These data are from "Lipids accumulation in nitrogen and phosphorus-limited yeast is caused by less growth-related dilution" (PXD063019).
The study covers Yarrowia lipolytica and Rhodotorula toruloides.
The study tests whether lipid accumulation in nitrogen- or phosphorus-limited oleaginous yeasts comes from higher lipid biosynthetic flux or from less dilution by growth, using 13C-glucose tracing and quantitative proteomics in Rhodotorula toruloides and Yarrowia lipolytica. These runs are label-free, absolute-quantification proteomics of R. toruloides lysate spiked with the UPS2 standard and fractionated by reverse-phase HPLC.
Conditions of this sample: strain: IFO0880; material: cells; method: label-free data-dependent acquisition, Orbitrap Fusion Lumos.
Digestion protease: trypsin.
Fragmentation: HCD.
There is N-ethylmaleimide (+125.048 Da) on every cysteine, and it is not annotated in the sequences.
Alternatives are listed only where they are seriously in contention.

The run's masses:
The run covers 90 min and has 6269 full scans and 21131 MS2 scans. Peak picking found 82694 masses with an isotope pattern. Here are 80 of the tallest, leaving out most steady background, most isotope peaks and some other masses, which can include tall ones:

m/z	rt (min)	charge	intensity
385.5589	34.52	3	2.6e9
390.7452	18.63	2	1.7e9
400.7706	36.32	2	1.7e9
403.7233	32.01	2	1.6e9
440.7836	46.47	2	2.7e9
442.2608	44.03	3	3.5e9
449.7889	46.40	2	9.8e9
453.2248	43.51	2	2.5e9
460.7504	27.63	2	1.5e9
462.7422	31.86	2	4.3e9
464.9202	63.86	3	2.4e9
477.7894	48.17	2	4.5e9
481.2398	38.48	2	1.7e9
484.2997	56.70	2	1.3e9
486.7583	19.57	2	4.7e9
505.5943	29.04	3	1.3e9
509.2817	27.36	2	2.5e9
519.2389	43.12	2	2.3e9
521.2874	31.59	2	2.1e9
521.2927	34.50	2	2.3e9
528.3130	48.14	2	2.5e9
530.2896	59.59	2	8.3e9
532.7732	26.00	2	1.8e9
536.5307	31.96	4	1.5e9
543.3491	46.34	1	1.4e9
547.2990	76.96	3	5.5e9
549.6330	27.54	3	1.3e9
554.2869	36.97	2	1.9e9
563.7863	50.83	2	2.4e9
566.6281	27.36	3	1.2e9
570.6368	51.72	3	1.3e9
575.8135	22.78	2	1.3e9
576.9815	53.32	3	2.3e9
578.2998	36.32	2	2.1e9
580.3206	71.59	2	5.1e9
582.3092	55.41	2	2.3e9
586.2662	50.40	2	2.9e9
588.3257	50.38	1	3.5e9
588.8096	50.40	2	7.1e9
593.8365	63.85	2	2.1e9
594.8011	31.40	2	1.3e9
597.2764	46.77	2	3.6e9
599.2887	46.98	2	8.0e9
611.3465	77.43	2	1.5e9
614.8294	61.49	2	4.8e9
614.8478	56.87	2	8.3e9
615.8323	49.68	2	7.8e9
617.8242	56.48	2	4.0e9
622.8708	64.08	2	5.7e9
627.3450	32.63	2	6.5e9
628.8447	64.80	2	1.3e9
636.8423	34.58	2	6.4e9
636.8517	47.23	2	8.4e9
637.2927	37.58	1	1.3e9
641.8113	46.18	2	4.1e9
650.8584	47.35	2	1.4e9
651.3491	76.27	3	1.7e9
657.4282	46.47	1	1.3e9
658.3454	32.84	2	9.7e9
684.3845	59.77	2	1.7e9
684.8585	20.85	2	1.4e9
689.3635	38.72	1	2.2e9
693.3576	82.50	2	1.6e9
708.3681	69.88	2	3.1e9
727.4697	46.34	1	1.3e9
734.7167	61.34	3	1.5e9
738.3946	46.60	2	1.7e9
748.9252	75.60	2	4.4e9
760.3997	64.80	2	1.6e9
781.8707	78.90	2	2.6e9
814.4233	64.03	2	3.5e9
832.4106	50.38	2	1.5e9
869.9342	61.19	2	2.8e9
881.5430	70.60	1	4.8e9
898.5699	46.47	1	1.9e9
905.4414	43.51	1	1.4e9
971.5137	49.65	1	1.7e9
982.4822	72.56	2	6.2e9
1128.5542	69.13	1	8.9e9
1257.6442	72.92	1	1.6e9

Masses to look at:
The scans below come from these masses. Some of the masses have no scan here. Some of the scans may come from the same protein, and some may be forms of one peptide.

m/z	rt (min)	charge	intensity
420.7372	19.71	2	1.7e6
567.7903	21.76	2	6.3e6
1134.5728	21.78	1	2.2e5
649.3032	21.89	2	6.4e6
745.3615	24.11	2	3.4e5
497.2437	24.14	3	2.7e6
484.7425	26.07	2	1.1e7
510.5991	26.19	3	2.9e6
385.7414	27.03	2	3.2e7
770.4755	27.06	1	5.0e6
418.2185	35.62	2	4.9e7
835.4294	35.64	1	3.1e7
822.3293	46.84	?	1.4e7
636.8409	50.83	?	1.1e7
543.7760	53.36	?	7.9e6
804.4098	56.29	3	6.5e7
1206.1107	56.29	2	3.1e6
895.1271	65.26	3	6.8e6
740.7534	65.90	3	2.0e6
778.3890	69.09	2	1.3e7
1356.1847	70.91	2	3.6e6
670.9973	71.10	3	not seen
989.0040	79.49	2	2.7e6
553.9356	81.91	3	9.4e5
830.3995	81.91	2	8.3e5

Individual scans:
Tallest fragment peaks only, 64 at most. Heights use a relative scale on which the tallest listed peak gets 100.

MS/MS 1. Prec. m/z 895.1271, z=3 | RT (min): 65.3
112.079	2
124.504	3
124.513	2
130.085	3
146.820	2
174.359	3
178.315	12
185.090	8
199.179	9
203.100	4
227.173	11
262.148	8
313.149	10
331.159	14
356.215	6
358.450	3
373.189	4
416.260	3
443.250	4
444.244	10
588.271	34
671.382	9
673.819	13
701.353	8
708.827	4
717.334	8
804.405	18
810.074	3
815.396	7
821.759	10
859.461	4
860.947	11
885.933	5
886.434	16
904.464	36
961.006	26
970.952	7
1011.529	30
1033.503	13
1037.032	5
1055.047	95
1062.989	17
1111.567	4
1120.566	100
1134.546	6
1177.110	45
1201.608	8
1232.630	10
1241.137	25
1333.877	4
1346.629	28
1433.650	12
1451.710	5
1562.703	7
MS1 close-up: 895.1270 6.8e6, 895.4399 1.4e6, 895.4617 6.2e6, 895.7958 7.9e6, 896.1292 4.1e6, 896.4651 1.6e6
Shortlist:
1. TTQLMSTLSIRPYASSSTSPASLQR - firm, 99%
Source protein: WD40-repeat-containing domain protein (AAT19DRAFT_14438, A0A2T0ABP8)
Annotated peaks: 416.260: y3, 671.382: y6, 859.461: y8, 1120.566: y11, 1451.710: y14, 804.405: y15++, 860.947: y16++, 904.464: y17++, 961.006: y18++, 1011.529: y19++, 1055.047: y20++, 1177.110: y22++, 1241.137: y23++, 203.100: b2, 331.159: b3, 444.244: b4, 1134.546: b22++, 1111.567: y21-H2O++, 1232.630: y23-NH3++, 185.090: b2-H2O, 313.149: b3-H2O, 373.189: int QLM

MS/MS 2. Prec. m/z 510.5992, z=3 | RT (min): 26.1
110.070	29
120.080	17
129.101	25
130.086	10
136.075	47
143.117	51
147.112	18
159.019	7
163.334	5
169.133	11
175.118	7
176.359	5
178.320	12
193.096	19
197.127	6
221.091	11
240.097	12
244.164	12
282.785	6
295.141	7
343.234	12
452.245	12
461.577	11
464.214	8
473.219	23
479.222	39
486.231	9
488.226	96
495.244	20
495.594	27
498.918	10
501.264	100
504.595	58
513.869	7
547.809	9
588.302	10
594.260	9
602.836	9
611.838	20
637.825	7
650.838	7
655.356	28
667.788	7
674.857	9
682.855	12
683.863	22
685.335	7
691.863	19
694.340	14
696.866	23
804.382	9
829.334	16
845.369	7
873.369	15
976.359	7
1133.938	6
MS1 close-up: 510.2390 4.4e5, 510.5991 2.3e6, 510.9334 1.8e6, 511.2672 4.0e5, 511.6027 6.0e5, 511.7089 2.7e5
Shortlist: unassigned

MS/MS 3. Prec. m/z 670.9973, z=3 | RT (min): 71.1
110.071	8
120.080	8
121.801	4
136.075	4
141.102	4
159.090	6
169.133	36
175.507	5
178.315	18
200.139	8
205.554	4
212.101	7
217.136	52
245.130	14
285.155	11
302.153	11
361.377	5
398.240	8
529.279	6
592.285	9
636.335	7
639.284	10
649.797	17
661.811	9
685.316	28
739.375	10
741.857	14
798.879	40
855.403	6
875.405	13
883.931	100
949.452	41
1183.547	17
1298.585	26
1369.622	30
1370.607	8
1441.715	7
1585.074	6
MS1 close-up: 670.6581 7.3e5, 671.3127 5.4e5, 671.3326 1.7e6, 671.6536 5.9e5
Shortlist:
1. RPFAGLAM[Oxidation]AHDPPSTPSRS - tentative, 50%
2. RPFAGLAMAH[Oxidation]DPPSTPSRS - speculative, 15%
3. something unlisted - speculative, 35%
Source protein: BY PROTMAP: gi|342321599|gb|EGU13532.1| Proteophosphoglycan ppg4 [Rhodotorula glutinis ATCC 204091] (FGENESH: predicted gene_8.132, A0A0K3CMN0), if the peptide is right
Annotated peaks, assuming the first: 1298.585: y12, 649.797: y12++, 1369.622: y13, 685.316: y13++, 741.857: y14++, 592.285: b11++, 110.071: immonium H, 120.080: immonium F

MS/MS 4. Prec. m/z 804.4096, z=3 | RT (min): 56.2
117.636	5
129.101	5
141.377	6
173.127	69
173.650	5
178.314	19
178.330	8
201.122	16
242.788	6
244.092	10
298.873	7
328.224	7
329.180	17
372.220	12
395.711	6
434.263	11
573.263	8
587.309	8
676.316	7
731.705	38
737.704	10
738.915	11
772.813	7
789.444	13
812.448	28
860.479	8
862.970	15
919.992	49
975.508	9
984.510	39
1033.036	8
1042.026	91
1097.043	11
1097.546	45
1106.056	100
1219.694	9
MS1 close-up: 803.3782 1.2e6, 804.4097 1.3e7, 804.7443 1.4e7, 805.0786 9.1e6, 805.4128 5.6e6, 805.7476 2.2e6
Shortlist:
1. SIQDENTFTRPVYAGNAISTVK - good, 90%
Source protein: Probable electron transfer flavoprotein subunit alpha (RHTO0S_09e00166g, A0A061BB11)
Annotated peaks: 434.263: y4, 789.444: y8, 860.479: y9, 738.915: y14++, 812.448: y15++, 862.970: y16++, 919.992: y17++, 984.510: y18++, 1042.026: y19++, 1106.056: y20++, 737.704: y20+++, 201.122: b2, 329.180: b3, 573.263: b5, 129.101: y1-H2O, 975.508: y18-H2O++, 1033.036: y19-H2O++, 1097.043: y20-H2O++, 1097.546: y20-NH3++, 173.127: a2, 244.092: int QD

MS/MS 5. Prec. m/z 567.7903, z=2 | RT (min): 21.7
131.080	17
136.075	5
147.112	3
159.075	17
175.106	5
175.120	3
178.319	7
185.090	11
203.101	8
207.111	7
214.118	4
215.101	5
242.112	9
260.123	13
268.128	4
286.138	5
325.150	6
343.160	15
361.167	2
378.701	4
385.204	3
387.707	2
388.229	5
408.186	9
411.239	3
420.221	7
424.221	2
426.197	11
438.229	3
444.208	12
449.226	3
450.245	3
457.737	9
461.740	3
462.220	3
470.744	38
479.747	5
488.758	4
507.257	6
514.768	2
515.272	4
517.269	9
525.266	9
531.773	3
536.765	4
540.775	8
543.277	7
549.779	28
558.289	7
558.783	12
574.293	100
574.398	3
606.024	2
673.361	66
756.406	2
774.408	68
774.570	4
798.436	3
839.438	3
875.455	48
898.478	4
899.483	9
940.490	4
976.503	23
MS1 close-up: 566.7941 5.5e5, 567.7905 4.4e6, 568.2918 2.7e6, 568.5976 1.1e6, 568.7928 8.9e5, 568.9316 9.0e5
Shortlist:
1. SATTTVGENVR - firm, 99%
Source protein: Eukaryotic translation initiation factor 3 subunit G (TIF35, A0A061ADG0)
Annotated peaks: 175.120: y1, 388.229: y3, 517.269: y4, 574.293: y5, 673.361: y6, 774.408: y7, 387.707: y7++, 875.455: y8, 438.229: y8++, 976.503: y9, 488.758: y9++, 159.075: b2, 260.123: b3, 361.167: b4, 462.220: b5, 756.406: y7-H2O, 378.701: y7-H2O++, 479.747: y9-H2O++, 515.272: y10-H2O++, 242.112: b3-H2O, 343.160: b4-H2O, 444.208: b5-H2O, 543.277: b6-H2O, 131.080: a2, 558.783: p-H2O++, 175.106: int TT-CO, 185.090: int TT-H2O, 203.101: int TT, 214.118: int NV, 268.128: int VGE-H2O, 286.138: int VGE

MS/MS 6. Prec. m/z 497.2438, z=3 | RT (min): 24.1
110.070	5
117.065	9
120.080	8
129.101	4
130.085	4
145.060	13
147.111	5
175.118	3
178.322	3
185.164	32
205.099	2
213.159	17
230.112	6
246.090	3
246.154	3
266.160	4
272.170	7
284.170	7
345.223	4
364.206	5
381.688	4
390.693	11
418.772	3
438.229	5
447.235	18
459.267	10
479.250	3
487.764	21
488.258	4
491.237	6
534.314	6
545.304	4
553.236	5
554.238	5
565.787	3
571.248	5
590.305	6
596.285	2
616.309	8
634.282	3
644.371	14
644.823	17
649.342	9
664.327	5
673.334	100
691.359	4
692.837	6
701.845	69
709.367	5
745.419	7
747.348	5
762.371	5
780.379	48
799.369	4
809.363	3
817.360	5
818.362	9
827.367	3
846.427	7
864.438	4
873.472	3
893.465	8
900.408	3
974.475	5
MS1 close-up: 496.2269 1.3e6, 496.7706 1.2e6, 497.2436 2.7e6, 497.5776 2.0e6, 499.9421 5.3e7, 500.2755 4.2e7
Shortlist:
1. SGGGTRPGETMNGLR - firm, 99%
Source protein: Eukaryotic translation initiation factor 3 subunit G (TIF35, A0A061ADG0)
Annotated peaks: 175.118: y1, 345.223: y3, 459.267: y4, 590.305: y5, 691.359: y6, 974.475: y9, 565.787: y10++, 616.309: y11++, 644.823: y12++, 673.334: y13++, 701.845: y14++, 145.060: b2, 799.369: b9, 900.408: b10, 664.327: y13-H2O++, 692.837: y14-H2O++, 596.285: b7-NH3, 117.065: a2, 491.237: p-H2O+++, 246.090: int MN
Apparently also in the isolation window: VLMDHIHK [z=2] - 147.111: y1, 213.159: b2, 284.170: y2, 534.314: y4, 649.342: y5, 709.367: b6, 780.379: y6, 846.427: b7, 893.465: y7

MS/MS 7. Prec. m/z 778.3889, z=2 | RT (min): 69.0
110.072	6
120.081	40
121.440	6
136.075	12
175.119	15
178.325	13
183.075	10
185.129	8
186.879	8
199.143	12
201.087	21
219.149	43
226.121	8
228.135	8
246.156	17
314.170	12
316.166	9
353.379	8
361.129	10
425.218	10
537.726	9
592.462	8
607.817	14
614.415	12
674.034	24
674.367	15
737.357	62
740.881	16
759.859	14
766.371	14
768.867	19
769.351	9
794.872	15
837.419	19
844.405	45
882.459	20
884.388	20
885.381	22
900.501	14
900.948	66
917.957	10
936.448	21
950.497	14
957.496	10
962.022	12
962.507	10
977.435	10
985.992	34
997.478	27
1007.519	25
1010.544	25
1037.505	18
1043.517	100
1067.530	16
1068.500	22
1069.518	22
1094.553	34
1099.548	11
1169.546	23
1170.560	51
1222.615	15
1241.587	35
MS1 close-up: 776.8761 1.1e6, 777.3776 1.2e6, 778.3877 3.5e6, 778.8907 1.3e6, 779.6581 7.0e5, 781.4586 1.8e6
Shortlist:
1. FSVQSGLAYELDAR - firm, 99%
Source protein: BY PROTMAP: gi|342319138|gb|EGU11089.1| purine nucleoside permease [Rhodotorula glutinis ATCC 204091] (FGENESH: predicted gene_3.10, A0A0K3CA02)
Annotated peaks: 175.119: y1, 246.156: y2, 766.371: y6, 837.419: y7, 950.497: y8, 1007.519: y9, 1094.553: y10, 1222.615: y11, 316.166: b3-H2O, 936.448: b9-NH3, 120.081: immonium F, 136.075: immonium Y

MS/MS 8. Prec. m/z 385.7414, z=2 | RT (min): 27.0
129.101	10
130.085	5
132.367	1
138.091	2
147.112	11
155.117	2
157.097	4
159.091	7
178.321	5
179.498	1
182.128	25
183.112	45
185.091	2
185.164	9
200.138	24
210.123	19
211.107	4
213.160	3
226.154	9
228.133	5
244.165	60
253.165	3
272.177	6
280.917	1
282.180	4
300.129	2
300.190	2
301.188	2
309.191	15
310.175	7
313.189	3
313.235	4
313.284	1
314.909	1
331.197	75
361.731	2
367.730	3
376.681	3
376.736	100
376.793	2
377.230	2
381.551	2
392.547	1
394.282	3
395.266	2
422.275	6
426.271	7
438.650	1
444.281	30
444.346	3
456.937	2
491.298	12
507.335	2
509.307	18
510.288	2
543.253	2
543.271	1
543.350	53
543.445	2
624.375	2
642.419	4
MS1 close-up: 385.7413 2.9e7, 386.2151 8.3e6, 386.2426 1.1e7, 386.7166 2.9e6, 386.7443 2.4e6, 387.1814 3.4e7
Shortlist:
1. QVVISPK - firm, 99%
Source protein: BY PROTMAP: gi|342319138|gb|EGU11089.1| purine nucleoside permease [Rhodotorula glutinis ATCC 204091] (FGENESH: predicted gene_3.10, A0A0K3CA02)
Annotated peaks: 147.112: y1, 244.165: y2, 331.197: y3, 444.281: y4, 543.350: y5, 272.177: y5++, 642.419: y6, 228.133: b2, 624.375: b6, 129.101: y1-H2O, 130.085: y1-NH3, 226.154: y2-H2O, 313.189: y3-H2O, 426.271: y4-H2O, 210.123: b2-H2O, 211.107: b2-NH3, 309.191: b3-H2O, 310.175: b3-NH3, 422.275: b4-H2O, 509.307: b5-H2O, 510.288: b5-NH3, 200.138: a2, 376.736: p-H2O++, 377.230: p-NH3++, 157.097: int SP-CO, 185.091: int SP, 185.164: int VI-CO, 213.160: int VI, 282.180: int VIS-H2O, 300.190: int VIS

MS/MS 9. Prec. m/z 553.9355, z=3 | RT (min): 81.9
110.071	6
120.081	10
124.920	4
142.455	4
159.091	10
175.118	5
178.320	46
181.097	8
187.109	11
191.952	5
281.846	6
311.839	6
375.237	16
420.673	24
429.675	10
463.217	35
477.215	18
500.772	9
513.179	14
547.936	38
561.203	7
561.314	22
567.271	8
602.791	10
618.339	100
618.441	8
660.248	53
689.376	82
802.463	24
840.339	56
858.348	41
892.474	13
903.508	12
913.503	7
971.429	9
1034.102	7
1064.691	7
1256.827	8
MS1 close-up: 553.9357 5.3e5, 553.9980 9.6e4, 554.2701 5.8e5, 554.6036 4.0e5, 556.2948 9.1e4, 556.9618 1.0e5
Shortlist:
1. HMEDFPTLAGWLSR - firm, 99%
Source protein: Translation initiation factor eIF2B subunit gamma (FGENESH: predicted gene_3.120, A0A0K3CAC8)
Annotated peaks: 175.118: y1, 375.237: y3, 561.314: y4, 618.339: y5, 689.376: y6, 802.463: y7, 903.508: y8, 513.179: b4, 660.248: b5, 858.348: b7, 429.675: b7++, 971.429: b8, 840.339: b7-H2O, 420.673: b7-H2O++, 477.215: b8-H2O++, 547.936: p-H2O+++, 110.071: immonium H, 120.081: immonium F, 159.091: immonium W

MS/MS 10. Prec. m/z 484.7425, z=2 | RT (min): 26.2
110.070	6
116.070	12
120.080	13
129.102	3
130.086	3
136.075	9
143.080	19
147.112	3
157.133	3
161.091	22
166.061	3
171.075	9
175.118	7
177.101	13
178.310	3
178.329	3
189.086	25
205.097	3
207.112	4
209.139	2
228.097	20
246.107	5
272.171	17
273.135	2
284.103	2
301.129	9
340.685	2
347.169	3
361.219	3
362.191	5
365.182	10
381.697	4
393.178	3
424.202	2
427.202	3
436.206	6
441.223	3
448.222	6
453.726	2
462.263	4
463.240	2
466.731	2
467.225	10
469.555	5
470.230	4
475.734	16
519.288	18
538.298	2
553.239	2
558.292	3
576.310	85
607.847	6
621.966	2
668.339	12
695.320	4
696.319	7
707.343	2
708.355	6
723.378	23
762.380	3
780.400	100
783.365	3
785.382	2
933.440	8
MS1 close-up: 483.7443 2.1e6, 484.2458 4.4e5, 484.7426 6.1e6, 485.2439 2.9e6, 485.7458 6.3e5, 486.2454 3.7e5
Shortlist:
1. STGFGGTSVR - firm, 99%
Source protein: Store-operated calcium entry-associated regulatory factor (FGENESH: predicted gene_15.90, A0A0K3CPP1)
Annotated peaks: 175.118: y1, 361.219: y3, 462.263: y4, 519.288: y5, 576.310: y6, 723.378: y7, 362.191: y7++, 780.400: y8, 441.223: y9++, 189.086: b2, 246.107: b3, 393.178: b4, 558.292: y6-H2O, 762.380: y8-H2O, 381.697: y8-H2O++, 171.075: b2-H2O, 228.097: b3-H2O, 161.091: a2, 365.182: a4, 475.734: p-H2O++, 177.101: int GF-CO, 205.097: int GF, 120.080: immonium F

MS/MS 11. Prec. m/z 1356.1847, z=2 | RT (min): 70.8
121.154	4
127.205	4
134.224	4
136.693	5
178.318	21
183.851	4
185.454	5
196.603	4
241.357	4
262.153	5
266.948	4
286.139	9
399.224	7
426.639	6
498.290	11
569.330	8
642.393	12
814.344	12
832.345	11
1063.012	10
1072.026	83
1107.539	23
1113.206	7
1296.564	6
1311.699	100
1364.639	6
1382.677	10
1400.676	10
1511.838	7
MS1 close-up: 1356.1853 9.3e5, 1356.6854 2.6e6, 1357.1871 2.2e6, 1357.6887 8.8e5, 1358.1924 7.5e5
Shortlist:
1. DLGIVAPGTGGDM[Oxidation]SIPQTGANTPALVSR - good, 90%
Source protein: Translation initiation factor eIF2B subunit gamma (FGENESH: predicted gene_3.120, A0A0K3CAC8)
Annotated peaks: 262.153: y2, 642.393: y6, 1311.699: y13, 1072.026: y22++, 1107.539: y23++, 286.139: b3, 399.224: b4, 498.290: b5, 569.330: b6, 1400.676: b15, 1063.012: y22-H2O++, 1382.677: b15-H2O

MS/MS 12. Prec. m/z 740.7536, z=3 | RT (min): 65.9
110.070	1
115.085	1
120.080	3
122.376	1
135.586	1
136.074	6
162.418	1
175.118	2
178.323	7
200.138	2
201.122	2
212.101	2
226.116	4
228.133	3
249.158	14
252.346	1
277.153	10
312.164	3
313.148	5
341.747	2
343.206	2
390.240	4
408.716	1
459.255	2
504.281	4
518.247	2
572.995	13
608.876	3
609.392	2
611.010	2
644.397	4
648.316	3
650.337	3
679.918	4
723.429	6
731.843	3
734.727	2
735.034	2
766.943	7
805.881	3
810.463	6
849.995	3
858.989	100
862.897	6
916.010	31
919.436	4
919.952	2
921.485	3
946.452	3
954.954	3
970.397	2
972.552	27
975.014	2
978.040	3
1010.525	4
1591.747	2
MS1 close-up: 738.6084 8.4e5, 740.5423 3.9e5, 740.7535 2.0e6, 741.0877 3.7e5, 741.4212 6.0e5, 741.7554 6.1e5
Shortlist:
1. YILNPSSSAAPITRPLPVPAR - firm, 99%
Source protein: WD40-repeat-containing domain protein (AAT19DRAFT_14438, A0A2T0ABP8)
Annotated peaks: 175.118: y1, 343.206: y3, 608.876: y11++, 644.397: y12++, 679.918: y13++, 723.429: y14++, 766.943: y15++, 810.463: y16++, 858.989: y17++, 916.010: y18++, 611.010: y18+++, 972.552: y19++, 277.153: b2, 390.240: b3, 504.281: b4, 849.995: y17-H2O++, 249.158: a2, 200.138: int LN-CO, 212.101: int NP, 228.133: int LN, 136.074: immonium Y

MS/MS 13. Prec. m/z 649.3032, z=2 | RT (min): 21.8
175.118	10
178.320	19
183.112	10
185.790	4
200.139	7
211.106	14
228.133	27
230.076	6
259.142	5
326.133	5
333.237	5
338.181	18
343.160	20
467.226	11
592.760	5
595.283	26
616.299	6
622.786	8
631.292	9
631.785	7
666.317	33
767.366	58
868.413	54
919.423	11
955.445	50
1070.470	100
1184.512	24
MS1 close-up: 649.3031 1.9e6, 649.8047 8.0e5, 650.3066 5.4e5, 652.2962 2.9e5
Shortlist:
1. LNDSTTAQEYR - firm, 99%
Source protein: BY PROTMAP: gi|342319138|gb|EGU11089.1| purine nucleoside permease [Rhodotorula glutinis ATCC 204091] (FGENESH: predicted gene_3.10, A0A0K3CA02)
Annotated peaks: 175.118: y1, 338.181: y2, 467.226: y3, 595.283: y4, 666.317: y5, 767.366: y6, 868.413: y7, 955.445: y8, 1070.470: y9, 1184.512: y10, 592.760: y10++, 228.133: b2, 343.160: b3, 211.106: b2-NH3, 326.133: b3-NH3, 200.139: a2, 230.076: int ND

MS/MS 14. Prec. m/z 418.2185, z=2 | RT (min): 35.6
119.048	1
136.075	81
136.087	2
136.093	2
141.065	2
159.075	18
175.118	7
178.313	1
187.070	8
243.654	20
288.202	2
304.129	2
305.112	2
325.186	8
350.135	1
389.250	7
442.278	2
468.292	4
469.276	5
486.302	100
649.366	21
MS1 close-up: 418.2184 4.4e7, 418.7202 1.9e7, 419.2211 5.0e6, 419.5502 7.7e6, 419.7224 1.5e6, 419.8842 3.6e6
Shortlist:
1. DAYPTLR - firm, 99%
Source protein: Eukaryotic translation initiation factor 3 subunit G (TIF35, A0A061ADG0)
Annotated peaks: 175.118: y1, 288.202: y2, 389.250: y3, 486.302: y4, 243.654: y4++, 649.366: y5, 325.186: y5++, 187.070: b2, 350.135: b3, 468.292: y4-H2O, 469.276: y4-NH3, 159.075: a2, 136.075: immonium Y

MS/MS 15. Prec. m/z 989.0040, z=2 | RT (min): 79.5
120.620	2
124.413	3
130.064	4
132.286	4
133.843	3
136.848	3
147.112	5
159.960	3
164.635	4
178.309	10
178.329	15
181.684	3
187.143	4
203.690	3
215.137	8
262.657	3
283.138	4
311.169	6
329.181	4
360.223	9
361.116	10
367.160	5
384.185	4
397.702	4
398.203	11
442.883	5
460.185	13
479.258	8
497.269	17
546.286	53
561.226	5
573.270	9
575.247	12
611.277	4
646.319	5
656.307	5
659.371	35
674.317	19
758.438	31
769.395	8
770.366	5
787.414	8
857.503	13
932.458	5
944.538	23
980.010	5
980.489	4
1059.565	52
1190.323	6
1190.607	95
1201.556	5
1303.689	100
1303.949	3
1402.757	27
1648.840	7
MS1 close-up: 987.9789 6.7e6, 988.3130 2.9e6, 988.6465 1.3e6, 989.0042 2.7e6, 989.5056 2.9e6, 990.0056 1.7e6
Shortlist:
1. LTNCVIM[Oxidation]DSVVIGENVK via the M+2 peak - good, 90%
Source protein: Translation initiation factor eIF2B subunit gamma (FGENESH: predicted gene_3.120, A0A0K3CAC8)
Annotated peaks: 147.112: y1, 360.223: y3, 546.286: y5, 659.371: y6, 758.438: y7, 857.503: y8, 944.538: y9, 1059.565: y10, 215.137: b2, 329.181: b3, 656.307: b5, 769.395: b6, 311.169: b3-H2O, 187.143: a2

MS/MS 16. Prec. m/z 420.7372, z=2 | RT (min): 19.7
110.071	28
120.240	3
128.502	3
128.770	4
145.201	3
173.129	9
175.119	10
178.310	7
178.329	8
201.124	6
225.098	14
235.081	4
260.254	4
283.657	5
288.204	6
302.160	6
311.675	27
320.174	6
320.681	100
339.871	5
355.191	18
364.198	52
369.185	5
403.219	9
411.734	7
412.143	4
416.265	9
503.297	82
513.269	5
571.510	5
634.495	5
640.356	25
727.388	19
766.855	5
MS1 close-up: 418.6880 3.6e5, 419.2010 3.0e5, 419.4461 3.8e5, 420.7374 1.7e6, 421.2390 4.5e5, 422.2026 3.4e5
Shortlist:
1. LSHSQIR - firm, 99%
Source protein: Putative ribonuclease III (FGENESH: predicted gene_8.154, A0A0K3CHL5)
Annotated peaks: 175.119: y1, 288.204: y2, 416.265: y3, 503.297: y4, 640.356: y5, 320.681: y5++, 727.388: y6, 364.198: y6++, 201.124: b2, 311.675: y5-H2O++, 355.191: y6-H2O++, 320.174: b3-H2O, 173.129: a2, 411.734: p-H2O++, 225.098: int SH, 110.071: immonium H

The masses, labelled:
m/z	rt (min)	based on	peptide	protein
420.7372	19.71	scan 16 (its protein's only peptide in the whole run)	LSHSQIR	Putative ribonuclease III (A0A0K3CHL5) (rests on one peptide)
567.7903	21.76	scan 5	SATTTVGENVR	TIF35
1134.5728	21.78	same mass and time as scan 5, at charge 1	SATTTVGENVR	TIF35
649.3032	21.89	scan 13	LNDSTTAQEYR	BY PROTMAP: gi|342319138|gb|EGU11089.1| purine nucleoside permease [Rhodotorula glutinis ATCC 204091] (A0A0K3CA02)
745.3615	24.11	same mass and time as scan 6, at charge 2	SGGGTRPGETMNGLR	TIF35
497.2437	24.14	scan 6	SGGGTRPGETMNGLR	TIF35
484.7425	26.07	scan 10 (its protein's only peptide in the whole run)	STGFGGTSVR	Store-operated calcium entry-associated regulatory factor (A0A0K3CPP1) (rests on one peptide)
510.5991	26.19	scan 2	unlabelled	-
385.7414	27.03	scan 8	QVVISPK	BY PROTMAP: gi|342319138|gb|EGU11089.1| purine nucleoside permease [Rhodotorula glutinis ATCC 204091] (A0A0K3CA02)
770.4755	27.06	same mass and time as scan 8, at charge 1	QVVISPK	BY PROTMAP: gi|342319138|gb|EGU11089.1| purine nucleoside permease [Rhodotorula glutinis ATCC 204091] (A0A0K3CA02)
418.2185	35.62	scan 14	DAYPTLR	TIF35
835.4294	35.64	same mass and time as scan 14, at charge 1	DAYPTLR	TIF35
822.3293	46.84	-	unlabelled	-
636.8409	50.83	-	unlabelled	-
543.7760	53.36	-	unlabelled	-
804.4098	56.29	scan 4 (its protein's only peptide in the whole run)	SIQDENTFTRPVYAGNAISTVK	Probable electron transfer flavoprotein subunit alpha (A0A061BB11) (rests on one peptide)
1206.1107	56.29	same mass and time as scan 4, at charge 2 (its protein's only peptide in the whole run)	SIQDENTFTRPVYAGNAISTVK	Probable electron transfer flavoprotein subunit alpha (A0A061BB11) (rests on one peptide)
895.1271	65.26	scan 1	TTQLMSTLSIRPYASSSTSPASLQR	WD40-repeat-containing domain protein (A0A2T0ABP8)
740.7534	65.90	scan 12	YILNPSSSAAPITRPLPVPAR	WD40-repeat-containing domain protein (A0A2T0ABP8)
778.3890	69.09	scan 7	FSVQSGLAYELDAR	BY PROTMAP: gi|342319138|gb|EGU11089.1| purine nucleoside permease [Rhodotorula glutinis ATCC 204091] (A0A0K3CA02)
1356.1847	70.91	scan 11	DLGIVAPGTGGDM[Oxidation]SIPQTGANTPALVSR	Translation initiation factor eIF2B subunit gamma (A0A0K3CAC8)
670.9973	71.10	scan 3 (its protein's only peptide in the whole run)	RPFAGLAM[Oxidation]AHDPPSTPSRS (only a guess)	BY PROTMAP: gi|342321599|gb|EGU13532.1| Proteophosphoglycan ppg4 [Rhodotorula glutinis ATCC 204091] (A0A0K3CMN0), if the peptide is right (rests on one peptide)
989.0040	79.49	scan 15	LTNCVIM[Oxidation]DSVVIGENVK via the M+2 peak	Translation initiation factor eIF2B subunit gamma (A0A0K3CAC8)
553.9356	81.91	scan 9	HMEDFPTLAGWLSR	Translation initiation factor eIF2B subunit gamma (A0A0K3CAC8)
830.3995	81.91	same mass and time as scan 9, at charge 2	HMEDFPTLAGWLSR	Translation initiation factor eIF2B subunit gamma (A0A0K3CAC8)

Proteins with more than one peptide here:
- Scans 1 and 12: 2 peptides of WD40-repeat-containing domain protein (AAT19DRAFT_14438, A0A2T0ABP8). These scans cover residues 104-128 and 746-766 of its 949 residues.
- Scans 5, 6 and 14: 3 peptides of Eukaryotic translation initiation factor 3 subunit G (TIF35, A0A061ADG0). These scans cover residues 83-93, 182-196 and 201-207 of its 296 residues.
- Scans 7, 8 and 13: 3 peptides of BY PROTMAP: gi|342319138|gb|EGU11089.1| purine nucleoside permease [Rhodotorula glutinis ATCC 204091] (FGENESH: predicted gene_3.10, A0A0K3CA02). These scans cover residues 40-46, 155-168 and 220-230 of its 407 residues.
- Scans 9, 11 and 15: 3 peptides of Translation initiation factor eIF2B subunit gamma (FGENESH: predicted gene_3.120, A0A0K3CAC8). These scans cover residues 284-297, 341-368 and 492-508 of its 553 residues.